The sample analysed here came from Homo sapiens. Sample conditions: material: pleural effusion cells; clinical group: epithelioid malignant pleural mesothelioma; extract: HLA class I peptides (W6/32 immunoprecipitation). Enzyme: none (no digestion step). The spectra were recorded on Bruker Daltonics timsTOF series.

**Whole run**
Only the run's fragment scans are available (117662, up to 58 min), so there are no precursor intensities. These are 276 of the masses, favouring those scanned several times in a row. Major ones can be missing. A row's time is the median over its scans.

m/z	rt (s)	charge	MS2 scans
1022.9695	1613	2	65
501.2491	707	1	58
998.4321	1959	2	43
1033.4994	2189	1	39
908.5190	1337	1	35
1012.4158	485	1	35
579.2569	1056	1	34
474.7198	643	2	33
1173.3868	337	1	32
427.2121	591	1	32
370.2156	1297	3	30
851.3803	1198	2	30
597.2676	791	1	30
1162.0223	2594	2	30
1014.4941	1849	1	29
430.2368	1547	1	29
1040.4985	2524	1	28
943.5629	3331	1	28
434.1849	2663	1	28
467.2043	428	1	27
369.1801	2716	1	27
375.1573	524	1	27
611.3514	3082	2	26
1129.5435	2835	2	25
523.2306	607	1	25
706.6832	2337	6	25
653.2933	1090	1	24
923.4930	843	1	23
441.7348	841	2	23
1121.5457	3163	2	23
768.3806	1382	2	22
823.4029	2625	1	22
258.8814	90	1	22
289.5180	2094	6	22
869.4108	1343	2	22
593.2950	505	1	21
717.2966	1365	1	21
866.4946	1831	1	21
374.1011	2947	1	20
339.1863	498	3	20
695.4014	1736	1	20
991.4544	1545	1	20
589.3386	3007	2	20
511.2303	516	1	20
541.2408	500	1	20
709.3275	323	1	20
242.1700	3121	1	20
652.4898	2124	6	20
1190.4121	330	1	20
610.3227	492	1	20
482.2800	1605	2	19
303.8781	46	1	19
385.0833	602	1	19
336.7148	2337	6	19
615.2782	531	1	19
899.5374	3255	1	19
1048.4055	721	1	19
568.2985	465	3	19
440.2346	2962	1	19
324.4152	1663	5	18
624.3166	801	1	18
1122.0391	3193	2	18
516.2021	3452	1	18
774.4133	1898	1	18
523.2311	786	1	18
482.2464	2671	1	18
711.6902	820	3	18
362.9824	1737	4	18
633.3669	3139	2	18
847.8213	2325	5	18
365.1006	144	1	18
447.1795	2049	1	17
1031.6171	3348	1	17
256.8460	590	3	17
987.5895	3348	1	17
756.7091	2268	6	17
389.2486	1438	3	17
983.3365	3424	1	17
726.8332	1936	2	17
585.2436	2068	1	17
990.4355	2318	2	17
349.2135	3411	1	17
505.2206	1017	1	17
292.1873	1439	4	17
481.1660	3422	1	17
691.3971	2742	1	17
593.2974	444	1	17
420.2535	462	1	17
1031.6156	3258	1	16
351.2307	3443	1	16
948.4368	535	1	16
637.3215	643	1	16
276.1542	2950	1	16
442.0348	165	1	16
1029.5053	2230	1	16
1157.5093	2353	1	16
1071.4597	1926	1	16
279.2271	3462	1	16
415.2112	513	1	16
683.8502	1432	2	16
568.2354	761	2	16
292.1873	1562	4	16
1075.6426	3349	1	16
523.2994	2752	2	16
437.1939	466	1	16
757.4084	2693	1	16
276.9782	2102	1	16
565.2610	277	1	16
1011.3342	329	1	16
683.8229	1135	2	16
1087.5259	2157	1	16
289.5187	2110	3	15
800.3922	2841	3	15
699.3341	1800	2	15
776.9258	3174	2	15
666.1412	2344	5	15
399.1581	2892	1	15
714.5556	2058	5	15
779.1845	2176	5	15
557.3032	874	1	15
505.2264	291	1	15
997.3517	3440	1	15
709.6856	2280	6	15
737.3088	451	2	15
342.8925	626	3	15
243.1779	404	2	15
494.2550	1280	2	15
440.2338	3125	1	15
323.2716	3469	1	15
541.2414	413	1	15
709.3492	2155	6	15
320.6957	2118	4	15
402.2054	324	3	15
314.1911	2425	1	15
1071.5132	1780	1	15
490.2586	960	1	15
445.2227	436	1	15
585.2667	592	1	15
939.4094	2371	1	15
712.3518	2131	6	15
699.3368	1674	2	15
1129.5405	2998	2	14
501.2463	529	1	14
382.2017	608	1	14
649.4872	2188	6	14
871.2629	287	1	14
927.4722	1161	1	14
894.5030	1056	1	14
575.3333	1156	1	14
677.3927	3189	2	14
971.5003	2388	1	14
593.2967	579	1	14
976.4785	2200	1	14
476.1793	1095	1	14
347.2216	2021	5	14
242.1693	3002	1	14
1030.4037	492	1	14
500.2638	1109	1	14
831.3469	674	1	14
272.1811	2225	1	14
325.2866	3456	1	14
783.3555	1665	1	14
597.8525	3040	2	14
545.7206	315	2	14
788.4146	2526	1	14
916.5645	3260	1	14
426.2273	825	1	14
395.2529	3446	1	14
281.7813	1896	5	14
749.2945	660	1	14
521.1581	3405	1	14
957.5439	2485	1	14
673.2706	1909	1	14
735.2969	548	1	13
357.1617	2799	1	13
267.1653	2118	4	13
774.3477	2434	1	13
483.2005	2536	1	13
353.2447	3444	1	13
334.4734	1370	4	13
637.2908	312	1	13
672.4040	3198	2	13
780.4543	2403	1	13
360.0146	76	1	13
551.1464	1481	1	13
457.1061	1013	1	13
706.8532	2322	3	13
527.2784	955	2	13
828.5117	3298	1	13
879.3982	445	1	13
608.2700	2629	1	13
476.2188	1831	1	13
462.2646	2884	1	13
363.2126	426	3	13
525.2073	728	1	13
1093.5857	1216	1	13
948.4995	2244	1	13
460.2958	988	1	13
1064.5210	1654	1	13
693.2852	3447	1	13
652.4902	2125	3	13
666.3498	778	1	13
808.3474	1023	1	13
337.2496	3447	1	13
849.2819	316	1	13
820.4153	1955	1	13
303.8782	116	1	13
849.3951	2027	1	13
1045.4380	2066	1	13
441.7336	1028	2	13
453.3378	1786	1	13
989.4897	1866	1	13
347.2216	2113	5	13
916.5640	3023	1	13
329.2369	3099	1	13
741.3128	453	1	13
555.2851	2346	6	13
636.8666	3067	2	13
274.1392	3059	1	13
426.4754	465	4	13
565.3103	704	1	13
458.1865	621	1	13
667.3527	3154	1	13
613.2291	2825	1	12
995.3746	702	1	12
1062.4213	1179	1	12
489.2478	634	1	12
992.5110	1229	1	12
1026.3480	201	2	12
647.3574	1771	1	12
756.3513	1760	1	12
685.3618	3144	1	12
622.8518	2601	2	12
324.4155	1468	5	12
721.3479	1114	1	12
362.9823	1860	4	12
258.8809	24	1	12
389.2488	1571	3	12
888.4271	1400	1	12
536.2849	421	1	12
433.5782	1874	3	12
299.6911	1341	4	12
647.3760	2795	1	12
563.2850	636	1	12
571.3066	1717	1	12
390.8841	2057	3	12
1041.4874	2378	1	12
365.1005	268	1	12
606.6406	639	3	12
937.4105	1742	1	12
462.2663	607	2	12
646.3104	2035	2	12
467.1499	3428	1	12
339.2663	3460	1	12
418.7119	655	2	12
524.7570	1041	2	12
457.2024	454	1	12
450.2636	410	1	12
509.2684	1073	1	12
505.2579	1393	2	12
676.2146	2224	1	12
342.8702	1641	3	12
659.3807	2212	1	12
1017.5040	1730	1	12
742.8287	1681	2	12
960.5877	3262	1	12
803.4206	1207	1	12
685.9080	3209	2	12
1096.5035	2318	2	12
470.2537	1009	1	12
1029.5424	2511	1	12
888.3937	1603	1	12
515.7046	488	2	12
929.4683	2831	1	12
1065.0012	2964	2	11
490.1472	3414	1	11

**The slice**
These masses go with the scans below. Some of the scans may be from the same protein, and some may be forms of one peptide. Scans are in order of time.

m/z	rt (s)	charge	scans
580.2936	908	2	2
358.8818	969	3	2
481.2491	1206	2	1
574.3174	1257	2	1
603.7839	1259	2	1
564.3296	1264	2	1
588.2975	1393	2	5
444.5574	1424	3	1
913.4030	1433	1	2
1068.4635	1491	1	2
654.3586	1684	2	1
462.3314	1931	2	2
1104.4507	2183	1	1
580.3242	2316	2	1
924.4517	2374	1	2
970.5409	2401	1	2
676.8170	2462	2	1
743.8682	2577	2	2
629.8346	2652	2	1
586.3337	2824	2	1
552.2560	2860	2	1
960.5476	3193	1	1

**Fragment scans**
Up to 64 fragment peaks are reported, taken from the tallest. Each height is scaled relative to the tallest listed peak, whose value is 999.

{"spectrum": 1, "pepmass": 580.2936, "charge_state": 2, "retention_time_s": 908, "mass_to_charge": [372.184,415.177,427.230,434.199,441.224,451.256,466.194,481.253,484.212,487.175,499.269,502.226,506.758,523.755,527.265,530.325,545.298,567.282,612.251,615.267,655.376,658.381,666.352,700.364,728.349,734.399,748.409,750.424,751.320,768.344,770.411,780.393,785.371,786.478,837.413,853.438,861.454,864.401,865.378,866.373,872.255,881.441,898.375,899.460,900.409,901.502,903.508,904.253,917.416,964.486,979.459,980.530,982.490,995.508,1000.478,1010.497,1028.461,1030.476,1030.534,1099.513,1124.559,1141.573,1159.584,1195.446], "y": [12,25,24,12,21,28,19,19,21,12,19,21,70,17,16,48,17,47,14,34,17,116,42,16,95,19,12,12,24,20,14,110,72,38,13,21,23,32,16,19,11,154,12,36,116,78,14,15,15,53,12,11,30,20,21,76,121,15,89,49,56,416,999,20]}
Fragment assignments: 530.325 y4, 658.381 y5, 786.478 y6, 901.502 y7, 451.256 y7^2, 1030.534 y8, 899.460 b7, 612.251 b5-18, 768.344 b6-18, 881.441 b7-18, 441.224 b7-18^2, 1010.497 b8-18, 1159.584 precursor, 372.184 int(DKQ)
Call: EEDKQRIEL
P(correct): 0.99
From: Ribosomal RNA-processing protein 7 homolog A (RRP7A, Q9Y3A4) (or a close relative)

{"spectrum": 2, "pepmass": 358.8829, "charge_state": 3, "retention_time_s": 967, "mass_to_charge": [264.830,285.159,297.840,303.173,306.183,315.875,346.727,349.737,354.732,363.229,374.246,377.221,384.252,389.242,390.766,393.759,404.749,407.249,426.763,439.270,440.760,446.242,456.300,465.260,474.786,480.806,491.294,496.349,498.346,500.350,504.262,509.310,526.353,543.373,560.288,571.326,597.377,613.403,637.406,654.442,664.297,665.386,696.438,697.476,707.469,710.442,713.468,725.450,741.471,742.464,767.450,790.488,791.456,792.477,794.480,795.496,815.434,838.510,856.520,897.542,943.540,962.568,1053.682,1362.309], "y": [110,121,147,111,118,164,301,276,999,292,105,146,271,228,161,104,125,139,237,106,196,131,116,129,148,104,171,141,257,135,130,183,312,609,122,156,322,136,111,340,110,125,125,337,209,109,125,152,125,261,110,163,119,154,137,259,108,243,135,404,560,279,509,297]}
Fragment assignments: 790.488 y7, 285.159 b2, 526.353 b4, 654.442 b5, 725.450 b6, 363.229 b6^2, 856.520 b7, 943.540 b8, 509.310 b4-17, 637.406 b5-17, 707.469 b6-18, 354.732 b6-17^2, 838.510 b7-18, 498.346 a4, 697.476 a6
Call: QRKLKAMSL
P(correct): 0.98
From: Probable helicase senataxin (SETX, Q7Z333)

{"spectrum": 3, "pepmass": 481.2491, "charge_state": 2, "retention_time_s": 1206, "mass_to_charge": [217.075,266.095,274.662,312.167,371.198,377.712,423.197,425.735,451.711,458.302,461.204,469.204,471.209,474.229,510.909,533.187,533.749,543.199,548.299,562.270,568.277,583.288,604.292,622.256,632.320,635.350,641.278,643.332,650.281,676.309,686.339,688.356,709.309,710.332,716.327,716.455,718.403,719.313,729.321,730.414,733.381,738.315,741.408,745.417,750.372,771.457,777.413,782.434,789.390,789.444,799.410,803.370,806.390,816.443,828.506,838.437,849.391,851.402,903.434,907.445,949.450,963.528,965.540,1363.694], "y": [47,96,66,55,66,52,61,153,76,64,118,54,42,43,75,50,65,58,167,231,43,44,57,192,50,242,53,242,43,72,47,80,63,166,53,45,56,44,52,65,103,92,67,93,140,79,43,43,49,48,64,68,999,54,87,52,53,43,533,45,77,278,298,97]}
Fragment assignments: none made
Call: no confident match

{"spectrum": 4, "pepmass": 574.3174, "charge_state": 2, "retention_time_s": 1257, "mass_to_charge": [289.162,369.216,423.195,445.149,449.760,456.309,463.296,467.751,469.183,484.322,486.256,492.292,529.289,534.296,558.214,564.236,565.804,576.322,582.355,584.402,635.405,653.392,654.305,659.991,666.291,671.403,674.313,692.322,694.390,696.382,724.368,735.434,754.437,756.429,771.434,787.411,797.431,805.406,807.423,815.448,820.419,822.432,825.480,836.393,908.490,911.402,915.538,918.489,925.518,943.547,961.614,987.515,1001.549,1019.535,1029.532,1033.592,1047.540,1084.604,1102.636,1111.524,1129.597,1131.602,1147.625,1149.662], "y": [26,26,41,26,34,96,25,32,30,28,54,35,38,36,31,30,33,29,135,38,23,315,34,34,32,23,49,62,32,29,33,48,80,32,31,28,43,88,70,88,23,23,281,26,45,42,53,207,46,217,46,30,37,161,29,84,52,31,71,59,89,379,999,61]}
Fragment assignments: 564.236 y4, 692.322 y5, 805.406 y6, 918.489 y7, 1019.535 y8, 456.309 b4, 584.402 b5, 943.547 b8, 674.313 y5-18, 787.411 y6-18, 925.518 b8-18, 915.538 a8, 565.804 precursor-17^2, 1147.625 precursor
Call: KTLLKTEEW
P(correct): 0.99
From: GDP-fucose protein O-fucosyltransferase 2 (POFUT2, Q9Y2G5)

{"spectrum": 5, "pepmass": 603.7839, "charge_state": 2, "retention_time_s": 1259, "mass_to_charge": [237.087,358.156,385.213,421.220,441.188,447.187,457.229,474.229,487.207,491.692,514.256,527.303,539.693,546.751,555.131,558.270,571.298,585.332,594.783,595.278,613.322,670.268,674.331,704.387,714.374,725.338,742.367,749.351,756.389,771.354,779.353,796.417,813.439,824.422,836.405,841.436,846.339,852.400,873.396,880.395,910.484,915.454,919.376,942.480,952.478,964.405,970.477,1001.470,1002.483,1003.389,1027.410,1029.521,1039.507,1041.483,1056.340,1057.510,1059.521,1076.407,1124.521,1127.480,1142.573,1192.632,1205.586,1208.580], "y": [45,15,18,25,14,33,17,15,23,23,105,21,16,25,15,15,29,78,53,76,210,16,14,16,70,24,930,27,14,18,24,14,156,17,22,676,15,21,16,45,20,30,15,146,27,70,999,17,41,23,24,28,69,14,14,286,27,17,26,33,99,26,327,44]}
Fragment assignments: 237.087 y2, 385.213 b3, 514.256 b4, 613.322 b5, 742.367 b6, 841.436 b7, 421.220 b7^2, 970.477 b8, 1057.510 b9, 447.187 y4-18, 725.338 b6-17, 824.422 b7-17, 952.478 b8-18, 1039.507 b9-18, 585.332 a5, 714.374 a6, 813.439 a7, 942.480 a8, 1029.521 a9, 594.783 precursor-18^2, 595.278 precursor-17^2, 358.156 int(EVE), 457.229 int(EVEV)
Call: REVEVEVESM
P(correct): 0.99
From: Staphylococcal nuclease domain-containing protein 1 (SND1, Q7KZF4)

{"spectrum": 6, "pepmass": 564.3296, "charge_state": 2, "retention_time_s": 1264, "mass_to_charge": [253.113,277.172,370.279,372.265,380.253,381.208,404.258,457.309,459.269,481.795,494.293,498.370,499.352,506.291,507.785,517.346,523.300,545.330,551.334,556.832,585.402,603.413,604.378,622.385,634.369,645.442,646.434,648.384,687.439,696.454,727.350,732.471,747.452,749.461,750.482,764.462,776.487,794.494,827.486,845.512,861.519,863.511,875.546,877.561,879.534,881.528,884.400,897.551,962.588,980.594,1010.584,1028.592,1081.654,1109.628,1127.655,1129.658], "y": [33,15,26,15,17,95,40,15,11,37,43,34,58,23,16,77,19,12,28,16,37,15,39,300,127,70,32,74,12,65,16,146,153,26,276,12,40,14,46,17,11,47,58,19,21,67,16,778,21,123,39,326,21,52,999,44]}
Fragment assignments: 253.113 y2, 381.208 y3, 494.293 y4, 622.385 y5, 750.482 y6, 897.551 y7, 1028.592 y8, 634.369 b5, 747.452 b6, 875.546 b7, 962.588 b8, 481.795 b8^2, 604.378 y5-18, 732.471 y6-18, 879.534 y7-18, 1010.584 y8-18, 1127.655 precursor, 370.279 int(KKI), 404.258 int(FKK), 457.309 int(KIKS), 498.370 int(KKIK), 517.346 int(FKKI)
Call: VMFKKIKSF
P(correct): 0.99
From: Thioredoxin-interacting protein (TXNIP, Q9H3M7)

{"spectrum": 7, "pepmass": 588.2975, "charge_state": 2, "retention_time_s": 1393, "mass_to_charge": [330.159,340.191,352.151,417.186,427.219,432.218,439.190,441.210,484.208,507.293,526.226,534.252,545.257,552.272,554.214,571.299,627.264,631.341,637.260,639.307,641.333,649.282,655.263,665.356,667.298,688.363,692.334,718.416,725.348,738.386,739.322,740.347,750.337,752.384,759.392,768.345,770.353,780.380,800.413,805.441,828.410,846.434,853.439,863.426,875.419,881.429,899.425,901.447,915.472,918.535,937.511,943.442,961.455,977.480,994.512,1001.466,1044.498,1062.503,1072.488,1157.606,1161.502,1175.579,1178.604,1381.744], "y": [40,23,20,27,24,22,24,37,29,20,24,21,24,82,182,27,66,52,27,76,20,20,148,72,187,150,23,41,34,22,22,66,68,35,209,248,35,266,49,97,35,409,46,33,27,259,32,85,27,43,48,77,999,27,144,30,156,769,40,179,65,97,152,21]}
Fragment assignments: 631.341 y5, 759.392 y6, 846.434 y7, 961.455 y8, 1062.503 y9, 330.159 b3, 417.186 b4, 545.257 b5, 1044.498 b9, 828.410 y7-18, 943.442 y8-18, 641.333 b6-17, 1175.579 precursor
Call: LTDSQIDRDL
P(correct): 0.95
From: Probable helicase senataxin (SETX, Q7Z333)

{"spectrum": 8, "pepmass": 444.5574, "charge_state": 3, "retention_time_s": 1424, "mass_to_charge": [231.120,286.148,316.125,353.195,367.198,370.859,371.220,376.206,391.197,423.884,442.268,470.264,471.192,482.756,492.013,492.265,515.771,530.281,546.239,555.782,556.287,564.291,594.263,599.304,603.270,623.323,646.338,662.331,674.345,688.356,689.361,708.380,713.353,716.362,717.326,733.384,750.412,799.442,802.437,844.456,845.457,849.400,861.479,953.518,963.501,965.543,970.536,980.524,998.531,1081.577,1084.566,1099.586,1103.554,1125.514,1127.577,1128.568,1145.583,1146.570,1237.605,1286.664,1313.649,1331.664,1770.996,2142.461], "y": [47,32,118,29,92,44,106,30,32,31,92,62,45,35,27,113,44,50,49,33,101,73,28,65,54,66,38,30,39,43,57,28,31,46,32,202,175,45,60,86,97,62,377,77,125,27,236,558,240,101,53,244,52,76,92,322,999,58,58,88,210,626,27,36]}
Fragment assignments: 471.192 y3, 733.384 b5, 367.198 b5^2, 861.479 b6, 998.531 b7, 1127.577 b8, 564.291 b8^2, 316.125 y2-18, 530.281 b4-17, 716.362 b5-17, 844.456 b6-17, 980.524 b7-18, 555.782 b8-17^2, 970.536 a7, 1099.586 a8, 1331.664 precursor, 599.304 int(FWKH)
Call: RSRFWKHEW
P(correct): 0.99
From: Ribonuclease T2 (RNASET2, O00584)

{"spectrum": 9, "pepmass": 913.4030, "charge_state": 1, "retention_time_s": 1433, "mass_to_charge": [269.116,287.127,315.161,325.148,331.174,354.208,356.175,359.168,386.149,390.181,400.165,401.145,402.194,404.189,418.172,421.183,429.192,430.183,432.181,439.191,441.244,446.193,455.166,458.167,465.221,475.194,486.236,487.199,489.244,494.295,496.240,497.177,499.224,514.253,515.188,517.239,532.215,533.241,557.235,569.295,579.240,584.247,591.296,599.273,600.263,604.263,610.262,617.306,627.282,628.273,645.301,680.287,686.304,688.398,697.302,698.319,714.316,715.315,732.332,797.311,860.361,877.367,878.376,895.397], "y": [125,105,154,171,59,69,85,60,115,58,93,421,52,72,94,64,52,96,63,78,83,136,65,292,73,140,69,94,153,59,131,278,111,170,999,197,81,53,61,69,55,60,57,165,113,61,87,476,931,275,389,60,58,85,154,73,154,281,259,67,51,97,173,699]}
Fragment assignments: 269.116 y2, 496.240 y5, 627.282 y6, 698.319 y7, 287.127 b3, 418.172 b4, 475.194 b5, 532.215 b6, 645.301 b7, 732.332 b8, 400.165 b4-18, 401.145 b4-17, 458.167 b5-17, 515.188 b6-17, 628.273 b7-17, 714.316 b8-18, 715.315 b8-17, 390.181 a4, 617.306 a7, 895.397 precursor-18, 315.161 int(GGLS), 359.168 int(MGGL)
Call: QSAMGGLSY
P(correct): 0.99
From: AT-rich interactive domain-containing protein 1A (ARID1A, O14497)

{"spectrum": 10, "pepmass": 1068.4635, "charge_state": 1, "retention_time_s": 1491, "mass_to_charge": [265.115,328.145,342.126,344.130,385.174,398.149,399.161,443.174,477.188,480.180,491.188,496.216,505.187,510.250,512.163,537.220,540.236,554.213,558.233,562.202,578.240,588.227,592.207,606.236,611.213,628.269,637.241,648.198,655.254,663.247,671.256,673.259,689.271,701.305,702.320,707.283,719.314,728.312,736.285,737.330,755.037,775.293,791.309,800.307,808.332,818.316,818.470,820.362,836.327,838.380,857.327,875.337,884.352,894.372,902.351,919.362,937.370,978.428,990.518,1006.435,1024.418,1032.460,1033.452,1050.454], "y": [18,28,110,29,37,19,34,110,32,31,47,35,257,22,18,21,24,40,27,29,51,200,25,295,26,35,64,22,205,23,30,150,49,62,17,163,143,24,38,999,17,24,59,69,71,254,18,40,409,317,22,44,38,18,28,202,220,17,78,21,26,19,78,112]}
Fragment assignments: 737.330 y6, 838.380 y7, 558.233 b5, 673.259 b6, 836.327 b7, 937.370 b8, 719.314 y6-18, 820.362 y7-18, 540.236 b5-18, 655.254 b6-18, 818.316 b7-18, 919.362 b8-18, 808.332 a7, 1050.454 precursor-18, 265.115 int(YT), 328.145 int(ETP), 342.126 int(PED), 443.174 int(TPED), 505.187 int(PEDY), 606.236 int(PEDYT)
Call: TETPEDYTL
P(correct): 0.50
Not ruled out: TETPEDYTI, 0.50
Leucine and isoleucine cannot be told apart here.
From: Cytosolic arginine sensor for mTORC1 subunit 1 (CASTOR1, Q8WTX7) (or a close relative)

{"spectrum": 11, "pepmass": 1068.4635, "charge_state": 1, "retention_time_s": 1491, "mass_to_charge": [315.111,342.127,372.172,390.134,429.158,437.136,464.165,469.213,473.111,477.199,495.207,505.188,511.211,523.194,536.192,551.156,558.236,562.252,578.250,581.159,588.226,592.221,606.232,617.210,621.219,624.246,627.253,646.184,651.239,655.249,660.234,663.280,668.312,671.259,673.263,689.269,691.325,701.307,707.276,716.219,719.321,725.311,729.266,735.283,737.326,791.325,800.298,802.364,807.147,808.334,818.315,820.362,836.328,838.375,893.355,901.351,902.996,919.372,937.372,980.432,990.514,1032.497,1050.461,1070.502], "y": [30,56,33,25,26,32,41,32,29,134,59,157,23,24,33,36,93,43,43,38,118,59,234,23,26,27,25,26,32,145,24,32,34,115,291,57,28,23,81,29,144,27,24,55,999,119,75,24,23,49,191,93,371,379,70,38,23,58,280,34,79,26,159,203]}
Fragment assignments: 737.326 y6, 838.375 y7, 558.236 b5, 673.263 b6, 836.328 b7, 937.372 b8, 719.321 y6-18, 820.362 y7-18, 655.249 b6-18, 818.315 b7-18, 808.334 a7, 1050.461 precursor-18, 342.127 int(PED), 505.188 int(PEDY), 606.232 int(PEDYT)
Call: TETPEDYTL
P(correct): 0.50
Not ruled out: TETPEDYTI, 0.50
Leucine and isoleucine cannot be told apart here.
From: Cytosolic arginine sensor for mTORC1 subunit 1 (CASTOR1, Q8WTX7) (or a close relative)

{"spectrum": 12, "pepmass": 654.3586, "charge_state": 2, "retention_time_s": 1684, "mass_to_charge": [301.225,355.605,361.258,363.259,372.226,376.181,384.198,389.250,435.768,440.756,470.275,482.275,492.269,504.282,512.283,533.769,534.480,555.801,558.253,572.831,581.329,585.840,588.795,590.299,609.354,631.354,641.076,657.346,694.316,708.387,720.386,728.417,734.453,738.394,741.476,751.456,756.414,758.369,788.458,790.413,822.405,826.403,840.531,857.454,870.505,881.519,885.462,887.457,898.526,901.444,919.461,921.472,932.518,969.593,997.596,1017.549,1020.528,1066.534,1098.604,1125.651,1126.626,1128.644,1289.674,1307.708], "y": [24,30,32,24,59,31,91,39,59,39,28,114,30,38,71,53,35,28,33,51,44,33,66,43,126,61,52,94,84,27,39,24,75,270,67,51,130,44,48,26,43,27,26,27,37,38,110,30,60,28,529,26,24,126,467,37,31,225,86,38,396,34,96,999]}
Fragment assignments: 694.316 y5, 822.405 y6, 919.461 y7, 1066.534 y8, 533.769 y8^2, 590.299 y9^2, 389.250 b3, 751.456 b6, 898.526 b7, 997.596 b8, 1126.626 b9, 901.444 y7-18, 372.226 b3-17, 881.519 b7-17, 440.756 b7-18^2, 361.258 a3, 969.593 a8, 1307.708 precursor, 376.181 int(FVE), 384.198 int(HFV), 609.354 int(PKHFV), 738.394 int(PKHFVE)
Call: KLFPKHFVEY
P(correct): 0.99
From: GPI ethanolamine phosphate transferase 2, catalytic subunit (PIGG, Q5H8A4)

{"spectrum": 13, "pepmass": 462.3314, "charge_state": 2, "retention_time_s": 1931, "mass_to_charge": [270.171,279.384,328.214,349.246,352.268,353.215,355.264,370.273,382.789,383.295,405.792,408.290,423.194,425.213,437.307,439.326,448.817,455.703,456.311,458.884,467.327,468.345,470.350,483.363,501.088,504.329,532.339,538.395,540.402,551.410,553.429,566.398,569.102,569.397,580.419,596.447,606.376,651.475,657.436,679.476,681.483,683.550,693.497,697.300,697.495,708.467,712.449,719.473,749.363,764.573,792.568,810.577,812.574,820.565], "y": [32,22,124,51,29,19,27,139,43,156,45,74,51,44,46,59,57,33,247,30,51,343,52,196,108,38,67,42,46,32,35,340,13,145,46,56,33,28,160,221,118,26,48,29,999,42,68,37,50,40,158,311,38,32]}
Fragment assignments: 328.214 y3, 456.311 y4, 569.397 y5, 697.495 y6, 349.246 y6^2, 810.577 y7, 405.792 y7^2, 355.264 b3, 468.345 b4, 596.447 b5, 693.497 b6, 792.568 b7, 764.573 a7, 370.273 int(KLK), 467.327 int(KLKP), 483.363 int(LKLK)
Call: ILKLKPVL
P(correct): 0.99
From: Probable helicase senataxin (SETX, Q7Z333)

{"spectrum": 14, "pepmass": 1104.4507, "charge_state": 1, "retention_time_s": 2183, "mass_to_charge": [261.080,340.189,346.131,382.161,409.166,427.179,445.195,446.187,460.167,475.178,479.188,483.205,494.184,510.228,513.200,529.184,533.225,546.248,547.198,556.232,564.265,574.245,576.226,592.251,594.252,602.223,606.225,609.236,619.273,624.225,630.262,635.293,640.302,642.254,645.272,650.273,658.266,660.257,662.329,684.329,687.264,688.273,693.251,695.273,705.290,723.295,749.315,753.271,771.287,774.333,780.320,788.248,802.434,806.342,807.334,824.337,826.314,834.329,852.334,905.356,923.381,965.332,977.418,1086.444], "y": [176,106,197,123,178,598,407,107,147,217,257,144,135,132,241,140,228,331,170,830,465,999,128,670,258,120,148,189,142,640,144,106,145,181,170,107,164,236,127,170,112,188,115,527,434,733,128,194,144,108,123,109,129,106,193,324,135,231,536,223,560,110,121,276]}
Fragment assignments: 382.161 y3, 513.200 y4, 660.257 y5, 445.195 b4, 592.251 b5, 723.295 b6, 852.334 b7, 923.381 b8, 642.254 y5-18, 427.179 b4-18, 574.245 b5-18, 705.290 b6-18, 834.329 b7-18, 905.356 b8-18, 564.265 a5, 824.337 a7, 1086.444 precursor-18, 479.188 int(FMEA)
Call: EVDTFMEAY
P(correct): 0.99
From: Ribosomal RNA-processing protein 7 homolog A (RRP7A, Q9Y3A4)

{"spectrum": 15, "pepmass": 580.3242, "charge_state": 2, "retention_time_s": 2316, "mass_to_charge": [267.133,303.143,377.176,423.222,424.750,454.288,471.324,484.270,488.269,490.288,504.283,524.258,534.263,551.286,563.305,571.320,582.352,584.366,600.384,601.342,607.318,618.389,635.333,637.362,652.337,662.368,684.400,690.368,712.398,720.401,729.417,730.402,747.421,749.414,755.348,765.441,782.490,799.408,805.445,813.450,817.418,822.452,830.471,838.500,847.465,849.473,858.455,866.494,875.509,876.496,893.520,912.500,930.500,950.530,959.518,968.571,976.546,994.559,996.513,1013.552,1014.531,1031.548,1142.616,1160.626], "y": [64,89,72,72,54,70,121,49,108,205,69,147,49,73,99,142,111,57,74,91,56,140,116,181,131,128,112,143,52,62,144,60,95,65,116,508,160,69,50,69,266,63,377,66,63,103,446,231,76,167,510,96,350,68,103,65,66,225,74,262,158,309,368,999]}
Fragment assignments: 267.133 y2, 817.418 y6, 930.500 y7, 1031.548 y8, 471.324 b4, 618.389 b5, 765.441 b6, 893.520 b7, 994.559 b8, 377.176 y3-18, 524.258 y4-18, 799.408 y6-18, 912.500 y7-18, 1013.552 y8-18, 1014.531 y8-17, 454.288 b4-17, 600.384 b5-18, 875.509 b7-18, 876.496 b7-17, 976.546 b8-18, 571.320 precursor-18^2, 551.286 int(KFFQ)
Call: KTLKFFQTF
P(correct): 0.99
From: Very-long-chain (3R)-3-hydroxyacyl-CoA dehydratase 1 (HACD1, B0YJ81)

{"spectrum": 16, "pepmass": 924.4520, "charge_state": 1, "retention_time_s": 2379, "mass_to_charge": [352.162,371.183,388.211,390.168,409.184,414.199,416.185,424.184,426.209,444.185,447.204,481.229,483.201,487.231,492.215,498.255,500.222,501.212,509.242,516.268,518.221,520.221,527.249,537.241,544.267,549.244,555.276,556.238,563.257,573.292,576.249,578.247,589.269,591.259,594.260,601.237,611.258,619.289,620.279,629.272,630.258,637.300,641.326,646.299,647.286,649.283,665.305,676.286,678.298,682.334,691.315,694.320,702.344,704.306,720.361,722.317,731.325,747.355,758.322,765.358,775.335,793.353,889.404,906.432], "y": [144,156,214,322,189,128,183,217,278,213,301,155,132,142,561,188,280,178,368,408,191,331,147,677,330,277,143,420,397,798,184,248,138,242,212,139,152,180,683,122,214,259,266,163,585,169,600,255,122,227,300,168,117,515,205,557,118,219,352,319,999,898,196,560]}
Fragment assignments: 388.211 y5, 516.268 y6, 573.292 y7, 720.361 y8, 352.162 b3, 409.184 b4, 537.241 b5, 594.260 b6, 665.305 b7, 722.317 b8, 793.353 b9, 520.221 b5-17, 576.249 b6-18, 647.286 b7-18, 704.306 b8-18, 775.335 b9-18, 509.242 a5, 637.300 a7, 694.320 a8, 765.358 a9, 906.432 precursor-18, 390.168 int(GFGQ)
Call: FGFGQGAGAL
P(correct): 0.99
From: Cysteine and glycine-rich protein 1 (CSRP1, P21291)

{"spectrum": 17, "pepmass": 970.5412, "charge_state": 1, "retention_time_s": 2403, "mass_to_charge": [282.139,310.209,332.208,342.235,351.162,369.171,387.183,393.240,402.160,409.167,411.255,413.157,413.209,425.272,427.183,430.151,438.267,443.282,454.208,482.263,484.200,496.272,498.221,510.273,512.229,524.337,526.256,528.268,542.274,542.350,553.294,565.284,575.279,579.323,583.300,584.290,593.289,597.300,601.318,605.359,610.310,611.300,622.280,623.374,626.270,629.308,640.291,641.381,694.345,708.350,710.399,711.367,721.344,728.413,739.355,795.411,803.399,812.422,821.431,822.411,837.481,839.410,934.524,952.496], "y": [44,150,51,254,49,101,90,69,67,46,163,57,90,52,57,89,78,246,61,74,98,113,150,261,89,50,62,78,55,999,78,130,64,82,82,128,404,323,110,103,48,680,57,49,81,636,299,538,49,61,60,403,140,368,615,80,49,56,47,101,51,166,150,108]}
Fragment assignments: 342.235 y3, 443.282 y4, 641.381 y6, 728.413 y7, 629.308 b6, 425.272 y4-18, 623.374 y6-18, 710.399 y7-18, 611.300 b6-18, 708.350 b7-18, 821.431 b8-18, 601.318 a6, 387.183 int(SPTT)
Call: LESPTTPLL
P(correct): 0.99
From: Thioredoxin-interacting protein (TXNIP, Q9H3M7)
Likely interfering peptide: GEDGAPLVTL (1+), giving 430.151 b5, 542.350 y5, 640.291 b7, 739.355 b8

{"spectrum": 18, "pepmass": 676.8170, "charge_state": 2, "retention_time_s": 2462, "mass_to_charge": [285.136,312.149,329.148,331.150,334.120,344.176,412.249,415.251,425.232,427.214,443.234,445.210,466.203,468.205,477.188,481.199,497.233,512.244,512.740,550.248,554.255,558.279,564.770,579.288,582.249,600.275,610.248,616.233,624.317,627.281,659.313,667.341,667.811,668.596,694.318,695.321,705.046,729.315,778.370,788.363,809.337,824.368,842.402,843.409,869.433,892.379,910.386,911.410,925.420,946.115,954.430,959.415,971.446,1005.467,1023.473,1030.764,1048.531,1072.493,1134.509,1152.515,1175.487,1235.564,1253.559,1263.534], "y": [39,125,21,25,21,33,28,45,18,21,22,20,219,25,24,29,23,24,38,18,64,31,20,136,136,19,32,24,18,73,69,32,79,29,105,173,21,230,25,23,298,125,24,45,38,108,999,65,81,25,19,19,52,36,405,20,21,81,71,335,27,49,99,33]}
Fragment assignments: 329.148 y2, 466.203 y3, 579.288 y4, 694.318 y5, 809.337 y6, 910.386 y7, 1023.473 y8, 512.244 y8^2, 1152.515 y9, 1253.559 y10, 627.281 y10^2, 659.313 b6, 512.740 b9^2, 892.379 y7-18, 1005.467 y8-18, 1134.509 y9-18, 1235.564 y10-18, 312.149 b3-18, 425.232 b4-18, 869.433 b8-18, 667.811 precursor-18^2, 285.136 int(HF), 344.176 int(TEI), 481.199 int(DDLH)
Call: VTEITDDLHFY
P(correct): 0.99
From: Staphylococcal nuclease domain-containing protein 1 (SND1, Q7KZF4)

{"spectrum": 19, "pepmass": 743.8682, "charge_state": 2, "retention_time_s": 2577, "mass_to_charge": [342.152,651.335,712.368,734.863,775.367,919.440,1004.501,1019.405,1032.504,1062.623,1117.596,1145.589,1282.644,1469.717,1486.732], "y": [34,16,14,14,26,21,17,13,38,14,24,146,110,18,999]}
Fragment assignments: 342.152 y2, 712.368 y6, 775.367 b6, 1032.504 b9, 1145.589 b10, 1282.644 b11, 1004.501 a9, 1117.596 a10, 734.863 precursor-18^2, 1486.732 precursor
Call: RVQEFDSGLLHW
P(correct): 0.90
From: AT-rich interactive domain-containing protein 1A (ARID1A, O14497)

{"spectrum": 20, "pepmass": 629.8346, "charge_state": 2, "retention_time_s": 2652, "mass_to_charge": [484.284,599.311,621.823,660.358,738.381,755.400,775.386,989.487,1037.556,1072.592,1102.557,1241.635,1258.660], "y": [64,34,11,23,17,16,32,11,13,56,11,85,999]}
Fragment assignments: 660.358 y4, 775.386 y5, 989.487 y7, 1102.557 y8, 484.284 b4, 599.311 b5, 755.400 b6, 738.381 b6-17, 1037.556 b8-17, 1258.660 precursor
Call: RLVDDRWLW
P(correct): 0.99
From: F-box/LRR-repeat protein 12 (FBXL12, Q9NXK8)

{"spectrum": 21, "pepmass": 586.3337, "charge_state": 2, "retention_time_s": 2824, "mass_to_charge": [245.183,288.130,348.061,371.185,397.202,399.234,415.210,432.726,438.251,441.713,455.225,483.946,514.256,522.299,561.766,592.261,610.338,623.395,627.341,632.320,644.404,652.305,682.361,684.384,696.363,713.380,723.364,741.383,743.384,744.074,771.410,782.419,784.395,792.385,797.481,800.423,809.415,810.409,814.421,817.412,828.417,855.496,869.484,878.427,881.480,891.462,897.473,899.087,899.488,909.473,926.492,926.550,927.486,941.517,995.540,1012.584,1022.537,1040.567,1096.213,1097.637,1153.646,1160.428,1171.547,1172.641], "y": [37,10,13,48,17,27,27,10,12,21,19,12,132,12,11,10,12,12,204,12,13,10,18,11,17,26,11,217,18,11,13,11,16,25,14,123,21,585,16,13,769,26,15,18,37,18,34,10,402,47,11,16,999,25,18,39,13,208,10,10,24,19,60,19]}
Fragment assignments: 245.183 y2, 399.234 b3, 514.256 b4, 627.341 b5, 741.383 b6, 828.417 b7, 927.486 b8, 1040.567 b9, 869.484 y8-17, 723.364 b6-18, 810.409 b7-18, 909.473 b8-18, 1022.537 b9-18, 713.380 a6, 800.423 a7, 899.488 a8, 1012.584 a9
Call: RELDLNSVLL
P(correct): 0.99
From: Ribonuclease T2 (RNASET2, O00584)

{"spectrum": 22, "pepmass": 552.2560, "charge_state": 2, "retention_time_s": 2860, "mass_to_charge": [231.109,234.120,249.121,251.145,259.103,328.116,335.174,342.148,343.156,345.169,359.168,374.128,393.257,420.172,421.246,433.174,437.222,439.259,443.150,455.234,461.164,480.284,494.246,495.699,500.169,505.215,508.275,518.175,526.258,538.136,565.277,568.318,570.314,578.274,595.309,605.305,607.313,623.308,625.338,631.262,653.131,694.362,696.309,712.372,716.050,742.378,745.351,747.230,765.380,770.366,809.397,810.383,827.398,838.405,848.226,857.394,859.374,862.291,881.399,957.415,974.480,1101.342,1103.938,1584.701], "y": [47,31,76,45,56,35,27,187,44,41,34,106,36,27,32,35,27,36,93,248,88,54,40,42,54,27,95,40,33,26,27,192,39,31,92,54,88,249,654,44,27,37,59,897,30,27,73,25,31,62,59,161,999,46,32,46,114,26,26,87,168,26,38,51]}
Fragment assignments: 342.148 y2, 455.234 y3, 568.318 y4, 625.338 y5, 712.372 y6, 827.398 y7, 974.480 y8, 437.222 y3-18, 694.362 y6-18, 809.397 y7-18, 259.103 b2-18, 374.128 b3-18, 461.164 b4-18, 518.175 b5-18, 631.262 b6-18, 881.399 b8-18, 249.121 a2, 251.145 int(LH), 421.246 int(GLLH), 343.156 y2+i
Call: EFDSGLLHW
P(correct): 0.99
From: AT-rich interactive domain-containing protein 1A (ARID1A, O14497)

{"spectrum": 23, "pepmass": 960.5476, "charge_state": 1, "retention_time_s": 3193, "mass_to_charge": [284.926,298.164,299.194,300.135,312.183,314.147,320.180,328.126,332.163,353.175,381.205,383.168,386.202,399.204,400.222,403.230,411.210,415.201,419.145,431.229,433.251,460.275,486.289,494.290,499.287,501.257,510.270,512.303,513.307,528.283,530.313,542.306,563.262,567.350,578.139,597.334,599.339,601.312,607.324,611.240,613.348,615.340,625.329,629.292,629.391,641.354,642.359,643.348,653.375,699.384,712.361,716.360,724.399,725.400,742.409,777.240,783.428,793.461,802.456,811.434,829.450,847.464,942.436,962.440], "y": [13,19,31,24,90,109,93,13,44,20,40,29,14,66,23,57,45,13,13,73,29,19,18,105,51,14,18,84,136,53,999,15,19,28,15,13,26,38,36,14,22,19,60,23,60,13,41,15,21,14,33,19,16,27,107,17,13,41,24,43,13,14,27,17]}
Fragment assignments: 320.180 y3, 433.251 y4, 530.313 y5, 629.391 y6, 847.464 y8, 332.163 b3, 431.229 b4, 528.283 b5, 641.354 b6, 742.409 b7, 829.450 b8, 512.303 y5-18, 510.270 b5-18, 724.399 b7-18, 811.434 b8-18, 403.230 a4, 415.201 int(SMVP)
Call: LSMVPITSL
P(correct): 0.90
From: F-box/LRR-repeat protein 12 (FBXL12, Q9NXK8)

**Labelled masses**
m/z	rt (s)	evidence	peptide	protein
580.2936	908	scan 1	EEDKQRIEL	RRP7A (or a close relative)
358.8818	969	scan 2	QRKLKAMSL	SETX
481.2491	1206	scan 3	unassigned	-
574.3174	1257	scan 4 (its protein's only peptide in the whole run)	KTLLKTEEW	POFUT2 (rests on one peptide)
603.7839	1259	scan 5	REVEVEVESM	SND1
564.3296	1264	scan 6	VMFKKIKSF	TXNIP
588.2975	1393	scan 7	LTDSQIDRDL	SETX
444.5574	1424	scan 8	RSRFWKHEW	RNASET2
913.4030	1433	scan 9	QSAMGGLSY	ARID1A
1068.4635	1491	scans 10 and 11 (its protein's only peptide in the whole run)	TETPEDYTL (I or L uncertain)	CASTOR1 (or a close relative) (rests on one peptide)
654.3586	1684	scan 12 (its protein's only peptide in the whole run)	KLFPKHFVEY	PIGG (rests on one peptide)
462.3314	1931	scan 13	ILKLKPVL	SETX
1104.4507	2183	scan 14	EVDTFMEAY	RRP7A
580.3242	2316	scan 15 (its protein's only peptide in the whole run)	KTLKFFQTF	HACD1 (rests on one peptide)
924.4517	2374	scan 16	FGFGQGAGAL	CSRP1
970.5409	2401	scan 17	LESPTTPLL	TXNIP
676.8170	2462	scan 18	VTEITDDLHFY	SND1
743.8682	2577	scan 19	RVQEFDSGLLHW	ARID1A
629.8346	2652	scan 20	RLVDDRWLW	FBXL12
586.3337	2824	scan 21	RELDLNSVLL	RNASET2
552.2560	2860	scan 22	EFDSGLLHW	ARID1A
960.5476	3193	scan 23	LSMVPITSL	FBXL12

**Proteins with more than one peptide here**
- Scans 1 and 14: 2 peptides of Ribosomal RNA-processing protein 7 homolog A (RRP7A, Q9Y3A4). These scans cover residues 172-180 and 262-270 of its 280 residues. 1 of the peptides could also come from a close relative.
- Scans 2, 7 and 13: 3 peptides of Probable helicase senataxin (SETX, Q7Z333). These scans cover residues 953-962, 1887-1895 and 2462-2469 of its 2677 residues.
- Scans 5 and 18: 2 peptides of Staphylococcal nuclease domain-containing protein 1 (SND1, Q7KZF4). These scans cover residues 592-601 and 687-697 of its 910 residues.
- Scans 6 and 17: 2 peptides of Thioredoxin-interacting protein (TXNIP, Q9H3M7). These scans cover residues 2-10 and 344-352 of its 391 residues.
- Scans 8 and 21: 2 peptides of Ribonuclease T2 (RNASET2, O00584). These scans cover residues 107-115 and 143-152 of its 256 residues.
- Scans 9, 19 and 22: 3 peptides of AT-rich interactive domain-containing protein 1A (ARID1A, O14497). These scans cover residues 439-447 and 1833-1844 of its 2285 residues.
- Scans 20 and 23: 2 peptides of F-box/LRR-repeat protein 12 (FBXL12, Q9NXK8). These scans cover residues 36-44 and 114-122 of its 326 residues.